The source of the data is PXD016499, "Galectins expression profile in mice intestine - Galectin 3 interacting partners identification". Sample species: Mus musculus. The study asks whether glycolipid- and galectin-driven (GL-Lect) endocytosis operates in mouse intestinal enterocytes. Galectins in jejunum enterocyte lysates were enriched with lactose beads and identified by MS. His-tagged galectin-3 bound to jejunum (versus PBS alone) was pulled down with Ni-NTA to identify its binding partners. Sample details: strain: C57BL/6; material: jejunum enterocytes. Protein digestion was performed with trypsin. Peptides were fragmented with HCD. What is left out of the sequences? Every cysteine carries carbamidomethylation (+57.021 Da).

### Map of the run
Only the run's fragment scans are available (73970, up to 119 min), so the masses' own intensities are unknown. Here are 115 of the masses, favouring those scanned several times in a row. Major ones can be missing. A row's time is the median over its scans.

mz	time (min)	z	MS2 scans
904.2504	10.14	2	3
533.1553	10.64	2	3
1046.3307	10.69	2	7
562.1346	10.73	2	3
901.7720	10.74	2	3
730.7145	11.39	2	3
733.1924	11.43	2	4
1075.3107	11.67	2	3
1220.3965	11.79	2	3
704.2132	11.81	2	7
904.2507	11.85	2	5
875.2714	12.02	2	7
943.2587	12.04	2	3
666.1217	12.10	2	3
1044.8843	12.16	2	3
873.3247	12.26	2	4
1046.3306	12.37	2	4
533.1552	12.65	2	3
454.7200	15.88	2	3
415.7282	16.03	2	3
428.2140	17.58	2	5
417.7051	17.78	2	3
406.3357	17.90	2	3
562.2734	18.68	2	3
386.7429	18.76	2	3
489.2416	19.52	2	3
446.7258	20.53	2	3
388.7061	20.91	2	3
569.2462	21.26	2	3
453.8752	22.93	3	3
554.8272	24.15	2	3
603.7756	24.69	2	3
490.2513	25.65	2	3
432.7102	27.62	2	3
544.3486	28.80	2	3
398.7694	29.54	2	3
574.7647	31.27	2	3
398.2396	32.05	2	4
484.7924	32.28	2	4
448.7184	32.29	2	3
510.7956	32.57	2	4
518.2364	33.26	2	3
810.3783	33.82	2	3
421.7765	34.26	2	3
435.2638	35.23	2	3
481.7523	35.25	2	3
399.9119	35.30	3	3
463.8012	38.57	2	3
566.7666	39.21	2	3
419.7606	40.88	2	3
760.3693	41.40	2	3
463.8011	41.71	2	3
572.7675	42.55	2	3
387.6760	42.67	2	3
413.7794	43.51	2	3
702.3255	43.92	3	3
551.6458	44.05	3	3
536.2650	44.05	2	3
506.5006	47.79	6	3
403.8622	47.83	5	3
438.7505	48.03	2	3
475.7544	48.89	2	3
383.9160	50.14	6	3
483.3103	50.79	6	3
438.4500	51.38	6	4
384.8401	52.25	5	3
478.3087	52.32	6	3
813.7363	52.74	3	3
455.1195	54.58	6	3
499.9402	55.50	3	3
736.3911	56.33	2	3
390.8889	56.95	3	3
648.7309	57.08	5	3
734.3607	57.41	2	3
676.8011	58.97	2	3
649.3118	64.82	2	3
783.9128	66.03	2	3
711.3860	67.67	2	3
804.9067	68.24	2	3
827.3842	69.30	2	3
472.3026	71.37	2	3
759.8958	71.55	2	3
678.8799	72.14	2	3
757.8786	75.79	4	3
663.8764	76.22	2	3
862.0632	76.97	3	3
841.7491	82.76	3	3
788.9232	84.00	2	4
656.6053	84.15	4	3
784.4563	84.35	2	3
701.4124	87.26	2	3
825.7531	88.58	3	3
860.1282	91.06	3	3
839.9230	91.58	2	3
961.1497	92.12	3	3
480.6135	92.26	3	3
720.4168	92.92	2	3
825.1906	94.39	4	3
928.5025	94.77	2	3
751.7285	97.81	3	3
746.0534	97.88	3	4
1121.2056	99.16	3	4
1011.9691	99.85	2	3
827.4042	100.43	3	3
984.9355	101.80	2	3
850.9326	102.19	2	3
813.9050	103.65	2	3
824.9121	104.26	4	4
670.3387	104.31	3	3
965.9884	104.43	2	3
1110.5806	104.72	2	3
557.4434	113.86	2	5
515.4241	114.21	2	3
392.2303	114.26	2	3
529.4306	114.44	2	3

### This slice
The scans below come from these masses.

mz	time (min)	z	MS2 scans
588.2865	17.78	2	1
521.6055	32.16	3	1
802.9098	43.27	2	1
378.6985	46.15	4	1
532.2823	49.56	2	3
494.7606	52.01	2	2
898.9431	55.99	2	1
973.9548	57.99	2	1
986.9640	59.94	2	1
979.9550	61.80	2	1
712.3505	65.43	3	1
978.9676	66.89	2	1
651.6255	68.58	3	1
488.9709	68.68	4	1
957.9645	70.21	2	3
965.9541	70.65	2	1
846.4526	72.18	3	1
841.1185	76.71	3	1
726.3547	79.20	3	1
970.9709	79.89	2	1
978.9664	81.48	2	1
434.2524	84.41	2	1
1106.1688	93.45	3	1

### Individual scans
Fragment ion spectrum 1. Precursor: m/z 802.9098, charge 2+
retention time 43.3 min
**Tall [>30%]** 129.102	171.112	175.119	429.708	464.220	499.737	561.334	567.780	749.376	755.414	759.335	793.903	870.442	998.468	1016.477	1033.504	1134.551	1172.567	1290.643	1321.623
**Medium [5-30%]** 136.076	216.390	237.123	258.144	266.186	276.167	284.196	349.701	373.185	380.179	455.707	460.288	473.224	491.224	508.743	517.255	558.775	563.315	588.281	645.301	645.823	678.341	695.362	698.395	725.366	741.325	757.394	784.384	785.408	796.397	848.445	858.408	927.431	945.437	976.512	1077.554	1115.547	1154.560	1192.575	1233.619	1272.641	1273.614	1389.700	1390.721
Shortlist:
- [+42.0106]-LKEDTQVADVTTSR (moderate)
Assigned peaks:
ion	m/z
y12	1321.623
y7	749.376
precursor-H2O 2+	793.903
y1	175.119
y8	848.445
y11	1192.575
y5	563.315
y10	1077.554
y13 2+	725.366
y9	976.512
y6	678.341
b2-H2O	266.186
y11-NH3 2+	588.281
b2	284.196

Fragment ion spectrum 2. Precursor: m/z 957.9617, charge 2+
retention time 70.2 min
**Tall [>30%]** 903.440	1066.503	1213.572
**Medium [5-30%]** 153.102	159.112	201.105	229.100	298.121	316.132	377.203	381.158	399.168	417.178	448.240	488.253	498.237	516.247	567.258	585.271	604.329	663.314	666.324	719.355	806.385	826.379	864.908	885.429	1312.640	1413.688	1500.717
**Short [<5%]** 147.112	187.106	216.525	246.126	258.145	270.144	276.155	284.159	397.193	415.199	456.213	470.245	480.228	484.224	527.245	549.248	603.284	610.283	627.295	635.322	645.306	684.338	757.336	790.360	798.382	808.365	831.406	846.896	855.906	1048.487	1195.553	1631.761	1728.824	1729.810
Shortlist:
- SVPMSTVFYPSDGVATEK (very high)
Assigned peaks:
ion	m/z
y9	903.440
y11	1213.572
y10	1066.503
y6	604.329
internal PMS	316.132
internal PM	229.100
internal PM-CO	201.105
y7	719.355
y12	1312.640
internal PMSTV	516.247
internal PMST	417.178
y14	1500.717
internal PMSTVF	663.314
y4	448.240
y16 2+	864.908
y9-H2O	885.429
y13	1413.688
a2	159.112
internal PMS-H2O	298.121
y3	377.203
y8	806.385
b6-H2O	585.271
b7-H2O	684.338
b3	284.159
y10-H2O	1048.487
b4-H2O	397.193
internal PSDGVA	527.245
b2	187.106
y11-H2O	1195.553
y1	147.112
y2	276.155
y16	1728.824
b8-H2O	831.406
b5-H2O	484.224
y2-H2O	258.145
y16-H2O 2+	855.906
y15	1631.761
b4	415.199
b6	603.284

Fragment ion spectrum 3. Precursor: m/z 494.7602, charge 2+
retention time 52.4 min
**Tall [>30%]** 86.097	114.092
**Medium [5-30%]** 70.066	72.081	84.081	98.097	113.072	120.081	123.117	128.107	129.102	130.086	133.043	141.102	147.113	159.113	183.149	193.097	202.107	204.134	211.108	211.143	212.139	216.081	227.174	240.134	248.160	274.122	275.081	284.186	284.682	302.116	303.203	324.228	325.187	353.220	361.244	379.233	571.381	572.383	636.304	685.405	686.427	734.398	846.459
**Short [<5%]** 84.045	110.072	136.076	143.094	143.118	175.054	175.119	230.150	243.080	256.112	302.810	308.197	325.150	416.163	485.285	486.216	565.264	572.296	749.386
Shortlist:
- [+26.0157]-VNLAM[+15.9949]DVGK (high)
Assigned peaks:
ion	m/z
imm. L/I	86.097
b2	240.134
y1	147.113
imm. V	72.081
a1	98.097
y1-H2O	129.102
a2	212.139
imm. K-NH3	84.081
y2	204.134
y1-NH3	130.086
y3	303.203
y6	636.304
b3	353.220
y5	565.264
y7	749.386

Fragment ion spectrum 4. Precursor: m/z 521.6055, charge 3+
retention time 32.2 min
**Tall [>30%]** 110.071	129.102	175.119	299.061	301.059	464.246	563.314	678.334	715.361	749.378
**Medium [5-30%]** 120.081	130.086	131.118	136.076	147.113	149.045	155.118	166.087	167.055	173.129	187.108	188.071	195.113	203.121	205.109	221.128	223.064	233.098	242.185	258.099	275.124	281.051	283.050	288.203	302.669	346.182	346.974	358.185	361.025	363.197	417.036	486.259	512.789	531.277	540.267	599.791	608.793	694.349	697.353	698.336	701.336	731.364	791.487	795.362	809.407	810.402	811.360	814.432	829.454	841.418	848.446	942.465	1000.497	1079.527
Shortlist:
- LKEDTQVADVTTSR (very high)
Assigned peaks:
ion	m/z
y4	464.246
y6	678.334
y7	749.378
y5	563.314
b6	715.361
y1	175.119
y3	363.197
b9	1000.497
y8	848.446
b6 2+	358.185
b4	486.259
b7	814.432
b2	242.185
b6-NH3	698.336
y7-H2O	731.364
b6-H2O	697.353

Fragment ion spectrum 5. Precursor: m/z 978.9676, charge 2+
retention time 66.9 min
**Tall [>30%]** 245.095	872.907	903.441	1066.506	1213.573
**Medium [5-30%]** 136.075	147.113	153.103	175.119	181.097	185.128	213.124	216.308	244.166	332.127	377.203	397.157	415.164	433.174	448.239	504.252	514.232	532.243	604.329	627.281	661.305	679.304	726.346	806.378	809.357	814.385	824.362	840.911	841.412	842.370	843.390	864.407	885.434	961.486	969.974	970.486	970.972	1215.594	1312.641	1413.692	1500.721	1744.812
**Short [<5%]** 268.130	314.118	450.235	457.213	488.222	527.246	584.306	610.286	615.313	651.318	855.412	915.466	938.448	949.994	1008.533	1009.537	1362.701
Compared with scan 2, this peptide measures about 42.01 Da heavier. Recurring here: scan 2's y4, y6, y9, y10, y11, y12, y13 and y14. Shifted by that mass: scan 2's b4 to 457.213.
Shortlist:
- [+26.0157]-SVPM[+15.9949]STVFYPSDGVATEK (moderate)
- [+26.0157]-SVP[+15.9949]MSTVFYPSDGVATEK (very low)
The peaks do not settle the modification site.
Assigned peaks for the leading candidate:
ion	m/z
y9	903.441
y11	1213.573
internal PM[+15.9949]	245.095
y10	1066.506
y16 2+	872.907
a2	185.128
internal PM[+15.9949]S	332.127
y14	1500.721
internal PM[+15.9949]STV	532.243
y6	604.329
y12	1312.641
internal PM[+15.9949]ST	433.174
y4	448.239
y16-CH4SO 2+ isotope	841.412
y16-CH4SO 2+	840.911
y13	1413.692
y1	147.113
b7-H2O	726.346
imm. Y	136.075
b2	213.124
b6-H2O	627.281
y16	1744.812
y3	377.203
y9-H2O	885.434
internal PSDGVA	527.246
b4	457.213
internal PM[+15.9949]S-H2O	314.118

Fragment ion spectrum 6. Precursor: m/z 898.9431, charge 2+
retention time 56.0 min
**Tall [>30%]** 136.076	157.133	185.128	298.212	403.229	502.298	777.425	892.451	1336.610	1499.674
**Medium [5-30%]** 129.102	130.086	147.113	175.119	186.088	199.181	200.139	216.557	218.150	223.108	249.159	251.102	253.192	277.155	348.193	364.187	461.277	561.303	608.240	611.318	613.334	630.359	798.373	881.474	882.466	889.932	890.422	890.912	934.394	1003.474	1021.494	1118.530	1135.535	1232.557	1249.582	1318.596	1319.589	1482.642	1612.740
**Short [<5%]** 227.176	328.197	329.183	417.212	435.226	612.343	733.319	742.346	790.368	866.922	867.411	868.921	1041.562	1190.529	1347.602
Shortlist:
- AIIYSNNEDFQVGQAK (very high)
Assigned peaks:
ion	m/z
b2	185.128
y4	403.229
b3	298.212
y12	1336.610
a2	157.133
y5	502.298
imm. Y	136.076
y13	1499.674
y8	892.451
y7	777.425
y2	218.150
internal IY-CO	249.159
y11	1249.582
y9	1021.494
y10	1135.535
y6	630.359
y1-H2O	129.102
y1	147.113
internal IY	277.155
y12-NH3	1319.589
precursor-NH3 2+	890.422
y6-NH3	613.334
y13-NH3	1482.642
precursor-H2O 2+	889.932
internal YS	251.102
y9-H2O	1003.474
y1-NH3	130.086
y14-NH3 2+	798.373
y11-NH3	1232.557
y12-H2O	1318.596
y2-H2O	200.139
internal YS-CO	223.108
internal IYS	364.187
internal GQ	186.088
b4	461.277
internal II-CO	199.181
y3-NH3	329.183
y3-H2O	328.197
internal II	227.176

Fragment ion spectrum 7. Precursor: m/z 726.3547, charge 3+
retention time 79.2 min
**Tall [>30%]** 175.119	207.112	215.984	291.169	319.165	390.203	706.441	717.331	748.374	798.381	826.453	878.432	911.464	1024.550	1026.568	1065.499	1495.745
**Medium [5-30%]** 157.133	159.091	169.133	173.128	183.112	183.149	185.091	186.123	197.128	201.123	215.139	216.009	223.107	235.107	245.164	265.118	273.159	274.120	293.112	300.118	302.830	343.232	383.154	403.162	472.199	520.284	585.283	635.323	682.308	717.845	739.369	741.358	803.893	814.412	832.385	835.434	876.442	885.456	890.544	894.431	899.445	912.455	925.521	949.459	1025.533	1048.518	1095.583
Shortlist:
- [+42.0106]-LYAYEPSDTALLYDNMKK (high)
Assigned peaks:
ion	m/z
a2	291.169
y13 2+	748.374
y7	911.464
y6	798.381
b3	390.203
b2	319.165
y13	1495.745
y8	1024.550
y9	1095.583
y5	635.323
internal PSD	300.118
internal PSDTAL	585.283
b5	682.308
y13-H2O 2+	739.369
y15 2+	894.431
y14-H2O 2+	803.893

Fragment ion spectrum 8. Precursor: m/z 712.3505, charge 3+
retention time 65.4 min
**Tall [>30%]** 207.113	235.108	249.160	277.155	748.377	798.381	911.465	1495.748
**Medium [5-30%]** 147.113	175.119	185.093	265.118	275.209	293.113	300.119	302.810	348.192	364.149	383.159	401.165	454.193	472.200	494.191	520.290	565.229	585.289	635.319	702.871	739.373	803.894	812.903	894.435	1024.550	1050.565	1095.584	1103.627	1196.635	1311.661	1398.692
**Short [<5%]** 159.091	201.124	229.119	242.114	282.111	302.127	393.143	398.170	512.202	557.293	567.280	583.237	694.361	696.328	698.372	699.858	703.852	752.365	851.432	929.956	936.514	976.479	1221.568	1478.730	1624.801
Compared with scan 7, this peptide measures about 42.01 Da lighter. The peaks in common include scan 7's y5, y6, y7, y8, y9, y13, y13 2+ and y15 2+. Moved by the same mass: scan 7's b2 to 277.155, b3 to 348.192.
Shortlist:
- LYAYEPSDTALLYDNMKK (very high)
Assigned peaks:
ion	m/z
a2	249.160
y13 2+	748.377
b2	277.155
y7	911.465
internal YA-CO	207.113
y6	798.381
y13	1495.748
internal YA	235.108
y8	1024.550
b3	348.192
y9	1095.584
internal PSD	300.119
y10	1196.635
y14-H2O 2+	803.894
y5	635.319
internal YE	293.113
y4	520.290
internal PSDTAL	585.289
internal PSDTA	472.200
y1	147.113
y12	1398.692
internal YE-CO	265.118
internal PSDT	401.165
y13-H2O 2+	739.373
internal AYE	364.149
y15 2+	894.435
y14 2+	812.903
y11	1311.661
y2	275.209
internal PS	185.093
y12 2+	699.858
y16 2+	929.956
internal YAY	398.170
internal PSD-H2O	282.111
y14	1624.801
internal YDN	393.143
y13-NH3	1478.730

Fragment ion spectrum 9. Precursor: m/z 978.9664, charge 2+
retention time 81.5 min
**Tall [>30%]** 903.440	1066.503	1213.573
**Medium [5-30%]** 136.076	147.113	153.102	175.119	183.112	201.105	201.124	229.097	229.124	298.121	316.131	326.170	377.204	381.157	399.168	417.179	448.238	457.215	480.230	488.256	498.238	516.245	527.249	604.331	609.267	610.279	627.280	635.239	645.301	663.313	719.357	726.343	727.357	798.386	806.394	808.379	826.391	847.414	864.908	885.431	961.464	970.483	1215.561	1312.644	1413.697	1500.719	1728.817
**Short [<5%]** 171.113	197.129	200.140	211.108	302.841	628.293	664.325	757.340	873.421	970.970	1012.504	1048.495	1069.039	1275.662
Compared with scan 2, this peptide measures about 42.01 Da heavier. The peaks in common include that scan's y9, y10, y11, y12, y13, y14, y16 and y16 2+. Moved by the same mass: that scan's b3 to 326.170, b4 to 457.215.
Shortlist:
- [+42.0106]-SVPMSTVFYPSDGVATEK (high)
Assigned peaks:
ion	m/z
y9	903.440
y11	1213.573
y10	1066.503
a2	201.124
internal PMS	316.131
y6	604.331
y12	1312.644
y14	1500.719
imm. Y	136.076
b7-H2O	726.343
y4	448.238
internal PMSTVF	663.313
internal PMSTV	516.245
b6-H2O	627.280
internal PMST	417.179
y16 2+	864.908
y13	1413.697
y1	147.113
y16	1728.817
internal PMS-H2O	298.121
b3	326.170
y7	719.357
y3	377.204
y9-H2O	885.431
y8	806.394
b4	457.215
internal PSDGVA	527.249
internal VP	197.129
b2-H2O	211.108
b8-H2O	873.421
y10-H2O	1048.495
internal VA	171.113

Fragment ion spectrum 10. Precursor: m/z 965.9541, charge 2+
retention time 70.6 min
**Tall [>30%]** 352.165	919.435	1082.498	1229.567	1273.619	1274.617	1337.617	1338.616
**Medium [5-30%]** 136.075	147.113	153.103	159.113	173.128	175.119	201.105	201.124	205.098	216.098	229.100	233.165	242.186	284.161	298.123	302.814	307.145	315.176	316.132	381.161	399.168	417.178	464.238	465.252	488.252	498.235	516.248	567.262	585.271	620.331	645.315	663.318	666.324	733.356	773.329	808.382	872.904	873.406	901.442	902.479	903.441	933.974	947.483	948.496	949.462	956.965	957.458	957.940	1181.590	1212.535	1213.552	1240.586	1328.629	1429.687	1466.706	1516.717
Shortlist: unidentified

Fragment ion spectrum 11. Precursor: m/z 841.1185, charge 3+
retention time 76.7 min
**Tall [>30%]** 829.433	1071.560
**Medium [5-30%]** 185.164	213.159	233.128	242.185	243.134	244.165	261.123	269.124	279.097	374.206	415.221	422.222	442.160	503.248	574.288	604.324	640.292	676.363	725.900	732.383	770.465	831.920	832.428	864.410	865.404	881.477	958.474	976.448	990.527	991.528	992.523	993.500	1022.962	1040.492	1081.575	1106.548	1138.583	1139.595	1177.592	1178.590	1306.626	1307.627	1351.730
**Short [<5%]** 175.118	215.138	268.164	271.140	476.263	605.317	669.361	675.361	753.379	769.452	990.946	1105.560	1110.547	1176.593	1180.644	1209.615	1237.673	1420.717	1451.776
Shortlist:
- LKPEQLGDISVGNVLEPGAGAVMAR (very high)
Assigned peaks:
ion	m/z
y9	829.433
y11	1071.560
y10	958.474
y9 2+	415.221
y8	732.383
y6	604.324
b13 2+	676.363
b8	881.477
b10	1081.575
internal PEQLGD	640.292
b14 2+	725.900
internal LE	243.134
b13	1351.730
b2	242.185
internal VL	213.159
b23 2+	1138.583
internal VL-CO	185.164
y1	175.118
internal VGN	271.140
b11	1180.644
internal LE-CO	215.138
y4	476.263
y7	675.361
b12	1237.673

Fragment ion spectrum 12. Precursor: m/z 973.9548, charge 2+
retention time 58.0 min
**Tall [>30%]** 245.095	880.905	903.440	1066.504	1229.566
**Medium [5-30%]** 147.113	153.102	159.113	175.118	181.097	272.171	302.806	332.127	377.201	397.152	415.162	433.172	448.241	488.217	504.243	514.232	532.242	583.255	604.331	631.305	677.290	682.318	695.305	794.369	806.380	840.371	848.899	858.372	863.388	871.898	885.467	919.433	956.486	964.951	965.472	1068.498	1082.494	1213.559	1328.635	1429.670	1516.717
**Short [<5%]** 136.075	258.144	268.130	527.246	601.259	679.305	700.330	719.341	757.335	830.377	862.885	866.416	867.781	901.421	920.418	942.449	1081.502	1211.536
Shortlist: not identified

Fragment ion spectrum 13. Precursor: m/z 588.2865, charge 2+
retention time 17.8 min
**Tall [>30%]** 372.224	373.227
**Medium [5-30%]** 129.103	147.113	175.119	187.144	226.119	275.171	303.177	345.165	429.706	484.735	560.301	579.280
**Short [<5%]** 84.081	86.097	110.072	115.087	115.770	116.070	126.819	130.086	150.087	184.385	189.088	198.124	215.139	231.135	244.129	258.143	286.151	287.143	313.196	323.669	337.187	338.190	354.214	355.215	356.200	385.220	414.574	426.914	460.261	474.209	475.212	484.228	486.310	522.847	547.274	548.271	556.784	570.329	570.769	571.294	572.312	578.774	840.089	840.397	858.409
Shortlist: unidentified

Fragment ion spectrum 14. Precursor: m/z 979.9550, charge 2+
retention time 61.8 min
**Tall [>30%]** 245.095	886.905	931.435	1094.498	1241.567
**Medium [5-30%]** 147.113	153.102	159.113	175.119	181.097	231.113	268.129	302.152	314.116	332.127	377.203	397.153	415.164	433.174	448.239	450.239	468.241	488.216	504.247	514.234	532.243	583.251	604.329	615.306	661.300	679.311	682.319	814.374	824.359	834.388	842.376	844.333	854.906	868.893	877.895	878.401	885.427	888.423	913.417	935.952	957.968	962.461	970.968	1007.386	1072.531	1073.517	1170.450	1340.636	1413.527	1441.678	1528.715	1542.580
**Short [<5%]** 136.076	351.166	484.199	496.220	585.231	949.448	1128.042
Relative to scan 2, this peptide measures about 43.99 Da heavier. Shared peaks include that scan's y1, y3, y4 and y6. Moved by the same mass, divided by the ion's charge: scan 2's y16 2+ to 886.905.
Shortlist:
- SVPM[+15.9949]STVFYPS[+27.9949]DGVATEK (moderate)
- SVP[+15.9949]MSTVFYPS[+27.9949]DGVATEK (very low)
The peaks do not settle the modification site.
Assigned peaks for the leading candidate:
ion	m/z
y9	931.435
y11	1241.567
internal PM[+15.9949]	245.095
y10	1094.498
y16 2+	886.905
internal PM[+15.9949]S	332.127
y6	604.329
y14	1528.715
internal PM[+15.9949]STV	532.243
y12	1340.636
y4	448.239
internal PM[+15.9949]ST	433.174
y16-CH4SO 2+	854.906
internal PM[+15.9949]STVF	679.311
y3	377.203
y13	1441.678
y16-H2O 2+ isotope	878.401
y1	147.113
y16-H2O 2+	877.895
a2	159.113
y8	834.388
y9-H2O	913.417
internal PM[+15.9949]S-H2O	314.116
imm. Y	136.076

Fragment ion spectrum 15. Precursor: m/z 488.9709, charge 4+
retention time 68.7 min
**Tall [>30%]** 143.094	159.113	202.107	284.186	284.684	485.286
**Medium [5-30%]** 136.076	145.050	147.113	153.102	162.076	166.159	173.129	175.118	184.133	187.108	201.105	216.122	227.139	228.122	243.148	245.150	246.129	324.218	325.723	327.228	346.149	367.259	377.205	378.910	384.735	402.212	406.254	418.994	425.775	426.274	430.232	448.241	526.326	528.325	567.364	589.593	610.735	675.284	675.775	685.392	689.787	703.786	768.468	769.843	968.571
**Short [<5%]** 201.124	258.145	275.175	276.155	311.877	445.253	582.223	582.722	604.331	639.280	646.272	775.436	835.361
Shortlist:
- SVPMSTVFYPSDGVATEK plus a calcium ion in place of two protons (+37.947 Da), site not determined (low)
Assigned peaks:
ion	m/z
a2	159.113
y4	448.241
y1	147.113
b2	187.108
imm. Y	136.076
y3	377.205
y14 2+	769.843
y4-H2O	430.232
y6	604.331
y15 2+	835.361
y2-H2O	258.145
y2	276.155

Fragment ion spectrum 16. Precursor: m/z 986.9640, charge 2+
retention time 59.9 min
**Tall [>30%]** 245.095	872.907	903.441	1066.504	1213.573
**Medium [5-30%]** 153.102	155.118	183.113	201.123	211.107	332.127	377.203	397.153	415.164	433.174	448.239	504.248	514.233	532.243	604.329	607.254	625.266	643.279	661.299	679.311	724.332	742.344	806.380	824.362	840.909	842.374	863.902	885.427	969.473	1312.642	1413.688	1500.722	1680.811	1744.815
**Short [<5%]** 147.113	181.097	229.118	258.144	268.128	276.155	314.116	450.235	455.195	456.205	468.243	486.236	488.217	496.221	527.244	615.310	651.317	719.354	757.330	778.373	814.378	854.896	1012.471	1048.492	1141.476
Compared with scan 9, this peptide measures about 16.00 Da heavier. Shared peaks include that scan's y6, y7, y9, y10, y11, y12, y13 and y14. Shifted by that mass, divided by the ion's charge: scan 9's y16 to 1744.815, y16 2+ to 872.907.
Shortlist:
- [+42.0106]-SVPM[+15.9949]STVFYPSDGVATEK (moderate)
- [+42.0106]-SVP[+15.9949]MSTVFYPSDGVATEK (very low)
The peaks do not settle the modification site.
Assigned peaks for the leading candidate:
ion	m/z
y9	903.441
y11	1213.573
y16 2+	872.907
y10	1066.504
internal PM[+15.9949]	245.095
internal PM[+15.9949]S	332.127
y6	604.329
y14	1500.722
y12	1312.642
internal PM[+15.9949]STV	532.243
b2-H2O	211.107
internal PM[+15.9949]ST	433.174
y4	448.239
internal PM[+15.9949]STVF	679.311
y16-CH4SO 2+	840.909
y16	1744.815
a2	201.123
y13	1413.688
y3	377.203
y16-CH4SO	1680.811
y16-H2O 2+	863.902
b6-H2O	643.279
b7-H2O	742.344
y9-H2O	885.427
internal PM[+15.9949]S-H2O	314.116
y1	147.113
internal PSDGVA	527.244
y7	719.354
y2	276.155
y10-H2O	1048.492
internal PSDGV	456.205
b4-H2O	455.195
b2	229.118
y2-H2O	258.144

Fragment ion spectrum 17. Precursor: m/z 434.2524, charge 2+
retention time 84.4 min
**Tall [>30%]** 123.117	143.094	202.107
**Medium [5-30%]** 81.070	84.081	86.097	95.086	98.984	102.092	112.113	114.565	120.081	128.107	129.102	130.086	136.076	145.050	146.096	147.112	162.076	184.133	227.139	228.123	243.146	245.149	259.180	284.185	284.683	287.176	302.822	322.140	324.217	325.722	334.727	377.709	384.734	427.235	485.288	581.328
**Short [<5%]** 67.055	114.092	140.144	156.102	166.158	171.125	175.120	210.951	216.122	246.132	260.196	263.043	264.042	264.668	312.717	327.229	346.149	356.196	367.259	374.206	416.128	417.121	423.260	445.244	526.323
Shortlist:
- [+26.0157]-IFSAYIK (moderate)
Assigned peaks:
ion	m/z
a2	259.180
imm. L/I	86.097
imm. K-NH3	84.081
y1	147.112
imm. Y	136.076
a1	112.113
y1-H2O	129.102
internal SAY	322.140
y1-NH3	130.086
b4-H2O	427.235
b2	287.176
imm. F	120.081
y5	581.328
b3	374.206
y2	260.196
b4	445.244
y3	423.260
b3-H2O	356.196

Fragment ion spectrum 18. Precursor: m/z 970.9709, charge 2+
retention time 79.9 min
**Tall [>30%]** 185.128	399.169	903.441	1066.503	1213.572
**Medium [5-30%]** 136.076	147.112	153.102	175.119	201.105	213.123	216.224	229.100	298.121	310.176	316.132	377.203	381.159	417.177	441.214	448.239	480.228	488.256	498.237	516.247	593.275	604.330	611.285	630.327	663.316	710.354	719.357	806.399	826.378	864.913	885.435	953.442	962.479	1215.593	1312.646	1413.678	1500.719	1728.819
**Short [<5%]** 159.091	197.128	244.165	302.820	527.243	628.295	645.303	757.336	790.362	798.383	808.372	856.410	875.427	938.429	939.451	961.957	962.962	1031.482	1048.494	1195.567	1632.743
Relative to scan 2, this peptide measures about 26.02 Da heavier. Recurring here: that scan's y9, y10, y11, y12, y13, y14, y16 and y16 2+. Shifted by that mass: that scan's b2 to 213.123, b3 to 310.176, b4 to 441.214.
Shortlist:
- [+26.0157]-SVPMSTVFYPSDGVATEK (high)
Assigned peaks:
ion	m/z
y9	903.441
y11	1213.572
y10	1066.503
a2	185.128
internal PMS	316.132
internal PM	229.100
y6	604.330
internal PM-CO	201.105
b7-H2O	710.354
y14	1500.719
y4	448.239
y12	1312.646
b2	213.123
internal PMSTV	516.247
y16	1728.819
internal PMSTVF	663.316
internal PMST	417.177
b6-H2O	611.285
b3	310.176
y16 2+	864.913
internal PMS-H2O	298.121
y13	1413.678
b4	441.214
imm. Y	136.076
y9-H2O	885.435
y3	377.203
y1	147.112
y7	719.357
y11-H2O	1195.567
y10-H2O	1048.494
b8	875.427
internal PSDGVA	527.243
internal VP	197.128
precursor-H2O 2+	961.957

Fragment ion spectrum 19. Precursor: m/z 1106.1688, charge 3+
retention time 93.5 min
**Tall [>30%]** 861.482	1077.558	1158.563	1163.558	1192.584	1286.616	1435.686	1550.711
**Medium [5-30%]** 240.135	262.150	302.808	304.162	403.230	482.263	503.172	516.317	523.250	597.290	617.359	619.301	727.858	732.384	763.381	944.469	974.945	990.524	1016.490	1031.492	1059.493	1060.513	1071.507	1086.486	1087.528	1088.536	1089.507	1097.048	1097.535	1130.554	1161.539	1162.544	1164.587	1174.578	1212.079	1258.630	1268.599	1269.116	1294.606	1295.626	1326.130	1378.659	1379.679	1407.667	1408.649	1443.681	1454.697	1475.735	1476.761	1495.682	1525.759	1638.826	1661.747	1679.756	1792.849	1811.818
Shortlist:
- NSDDAYDLVFDLHNTTSNMGCTLILEDSR (high)
Assigned peaks:
ion	m/z
y10	1163.558
y15-H2O	1679.756
y5	619.301
y12	1408.649
y2	262.150
y20 2+	1162.544
y9-H2O	1088.536
y23 2+	1326.130
y13	1495.682
y22 2+	1268.599
y16	1811.818
y11	1294.606
y18 2+	1031.492
y9-NH3	1089.507
y6	732.384
y17 2+	974.945
y24 2+	1407.667
y21 2+	1212.079
b5	503.172
Likely also present: TVCIYGHLDVQPAALEDGWDSEPFTLVER/3 at m/z 1106.53, with y2 304.162, y3 403.230, y5 617.359, y7 861.482, y8 990.524, b9 1059.493, y9 1077.558, b10 1158.563, y10 1192.584, b11 1286.616, y11 1378.659, y12 1435.686, b13 1454.697, y13 1550.711, b15 1638.826

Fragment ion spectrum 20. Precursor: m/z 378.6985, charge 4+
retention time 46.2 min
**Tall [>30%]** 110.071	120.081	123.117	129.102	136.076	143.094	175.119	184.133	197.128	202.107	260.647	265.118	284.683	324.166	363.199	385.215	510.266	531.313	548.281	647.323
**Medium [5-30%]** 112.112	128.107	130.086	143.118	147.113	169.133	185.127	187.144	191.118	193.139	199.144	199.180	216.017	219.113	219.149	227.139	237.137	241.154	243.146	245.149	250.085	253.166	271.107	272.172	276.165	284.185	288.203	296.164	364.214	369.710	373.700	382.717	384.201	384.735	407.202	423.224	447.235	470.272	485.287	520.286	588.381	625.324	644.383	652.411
Shortlist:
- IRDYAFVHFTSR (very high)
Assigned peaks:
ion	m/z
imm. F	120.081
y5 2+	324.166
imm. Y	136.076
y4	510.266
imm. H	110.071
y1	175.119
b3	385.215
y5	647.323
b4	548.281
y3	363.199
y6 2+	373.700
a4	520.286
b2-NH3	253.166
y7 2+	447.235
internal FVH	384.201

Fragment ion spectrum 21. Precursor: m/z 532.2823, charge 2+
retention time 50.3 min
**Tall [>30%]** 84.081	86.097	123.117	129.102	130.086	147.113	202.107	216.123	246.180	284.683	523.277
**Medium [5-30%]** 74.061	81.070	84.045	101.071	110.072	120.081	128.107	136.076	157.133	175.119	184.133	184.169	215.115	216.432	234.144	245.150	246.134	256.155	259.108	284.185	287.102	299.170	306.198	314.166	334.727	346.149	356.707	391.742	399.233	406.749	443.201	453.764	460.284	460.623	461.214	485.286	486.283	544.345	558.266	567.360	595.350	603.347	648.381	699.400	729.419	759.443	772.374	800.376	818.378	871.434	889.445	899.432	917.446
Shortlist:
- [+42.0106]-DFRPPYVK (moderate)
Assigned peaks:
ion	m/z
y1	147.113
precursor-H2O 2+	523.277
y1-H2O	129.102
y1-NH3	130.086
imm. K-NH3	84.081
y2	246.180
imm. F	120.081
y7 2+	453.764
b6-H2O	800.376
b3-H2O	443.201
imm. Y	136.076
y5	603.347
b2-H2O	287.102
b6	818.378
b7-H2O	899.432
b3	461.214
y6	759.443
b7	917.446
b4	558.266

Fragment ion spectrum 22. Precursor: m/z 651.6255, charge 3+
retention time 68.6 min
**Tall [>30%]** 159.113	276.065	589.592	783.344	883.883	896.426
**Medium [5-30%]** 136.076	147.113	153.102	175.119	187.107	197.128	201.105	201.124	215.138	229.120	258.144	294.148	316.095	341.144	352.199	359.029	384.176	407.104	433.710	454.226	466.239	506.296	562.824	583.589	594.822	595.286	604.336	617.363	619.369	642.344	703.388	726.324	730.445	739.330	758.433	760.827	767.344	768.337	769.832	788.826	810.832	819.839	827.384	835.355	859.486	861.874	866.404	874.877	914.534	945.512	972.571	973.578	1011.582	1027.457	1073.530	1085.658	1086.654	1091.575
Shortlist:
- SVPMSTVFYPSDGVATEK + a calcium ion in place of two protons (+37.947 Da) (site open) (low)
Assigned peaks:
ion	m/z
a2	159.113
y16 3+	589.592
y16 2+	883.883
y16-H2O 2+	874.877
imm. Y	136.076
y1	147.113
y14 2+	769.832
b2	187.107
y15 2+	835.355
y13 2+	726.324
y14-H2O 2+	760.827
y6	604.336
y2-H2O	258.144

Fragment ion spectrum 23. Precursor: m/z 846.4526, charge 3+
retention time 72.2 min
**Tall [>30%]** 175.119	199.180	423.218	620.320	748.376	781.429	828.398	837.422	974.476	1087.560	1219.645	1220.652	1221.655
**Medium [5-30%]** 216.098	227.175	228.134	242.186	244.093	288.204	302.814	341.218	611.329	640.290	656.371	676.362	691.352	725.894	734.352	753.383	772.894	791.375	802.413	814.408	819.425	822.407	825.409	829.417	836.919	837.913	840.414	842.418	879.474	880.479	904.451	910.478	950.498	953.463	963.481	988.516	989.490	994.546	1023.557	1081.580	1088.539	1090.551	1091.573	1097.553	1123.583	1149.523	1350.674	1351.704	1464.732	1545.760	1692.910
Against scan 11, this peptide measures about 16.00 Da heavier. Shared peaks include that scan's b2, b10, b13, b13 2+, b14 2+ and y1. Shifted by that mass, divided by the ion's charge: that scan's y6 to 620.320, y7 to 691.352, y8 to 748.376, y9 2+ to 423.218, y10 to 974.476.
Shortlist:
- LKPEQLGDISVGNVLEPGAGAVM[+15.9949]AR (very high)
Assigned peaks:
ion	m/z
y9-CH4SO	781.429
b12-NH3 isotope	1221.655
y9 2+	423.218
b12-NH3	1220.652
y10	974.476
y11	1087.560
b12-H2O	1219.645
y1	175.119
y9-NH3	828.398
y6	620.320
y8	748.376
b21 2+	1023.557
y10-CH4SO	910.478
internal PEQLGD	640.290
b13	1351.704
b10	1081.580
b14 2+	725.894
b19-H2O 2+	950.498
y7	691.352
b16	1692.910
b9	994.546
internal GAV	228.134
b13 2+	676.362
b2	242.186

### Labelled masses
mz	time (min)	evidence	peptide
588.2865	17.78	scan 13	unknown
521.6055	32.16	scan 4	LKEDTQVADVTTSR
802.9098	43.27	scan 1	[+42.0106]-LKEDTQVADVTTSR (uncertain)
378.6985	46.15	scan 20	IRDYAFVHFTSR
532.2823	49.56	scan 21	[+42.0106]-DFRPPYVK (uncertain)
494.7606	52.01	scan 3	[+26.0157]-VNLAM[+15.9949]DVGK
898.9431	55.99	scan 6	AIIYSNNEDFQVGQAK
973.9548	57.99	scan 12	unknown
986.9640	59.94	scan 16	[+42.0106]-SVPM[+15.9949]STVFYPSDGVATEK (uncertain)
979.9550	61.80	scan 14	SVPM[+15.9949]STVFYPS[+27.9949]DGVATEK (site uncertain)
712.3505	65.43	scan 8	LYAYEPSDTALLYDNMKK
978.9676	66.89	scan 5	[+26.0157]-SVPM[+15.9949]STVFYPSDGVATEK (uncertain)
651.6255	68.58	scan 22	SVPMSTVFYPSDGVATEK + a calcium ion in place of two protons (+37.947 Da) (site open) (only a guess)
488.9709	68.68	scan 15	SVPMSTVFYPSDGVATEK, carrying a calcium ion in place of two protons (+37.947 Da) at an undetermined site (only a guess)
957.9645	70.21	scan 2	SVPMSTVFYPSDGVATEK
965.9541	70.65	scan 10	unknown
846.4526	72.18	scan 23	LKPEQLGDISVGNVLEPGAGAVM[+15.9949]AR
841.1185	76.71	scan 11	LKPEQLGDISVGNVLEPGAGAVMAR
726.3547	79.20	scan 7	[+42.0106]-LYAYEPSDTALLYDNMKK
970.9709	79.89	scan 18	[+26.0157]-SVPMSTVFYPSDGVATEK
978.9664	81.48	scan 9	[+42.0106]-SVPMSTVFYPSDGVATEK
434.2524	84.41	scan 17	[+26.0157]-IFSAYIK (uncertain)
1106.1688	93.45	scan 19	NSDDAYDLVFDLHNTTSNMGCTLILEDSR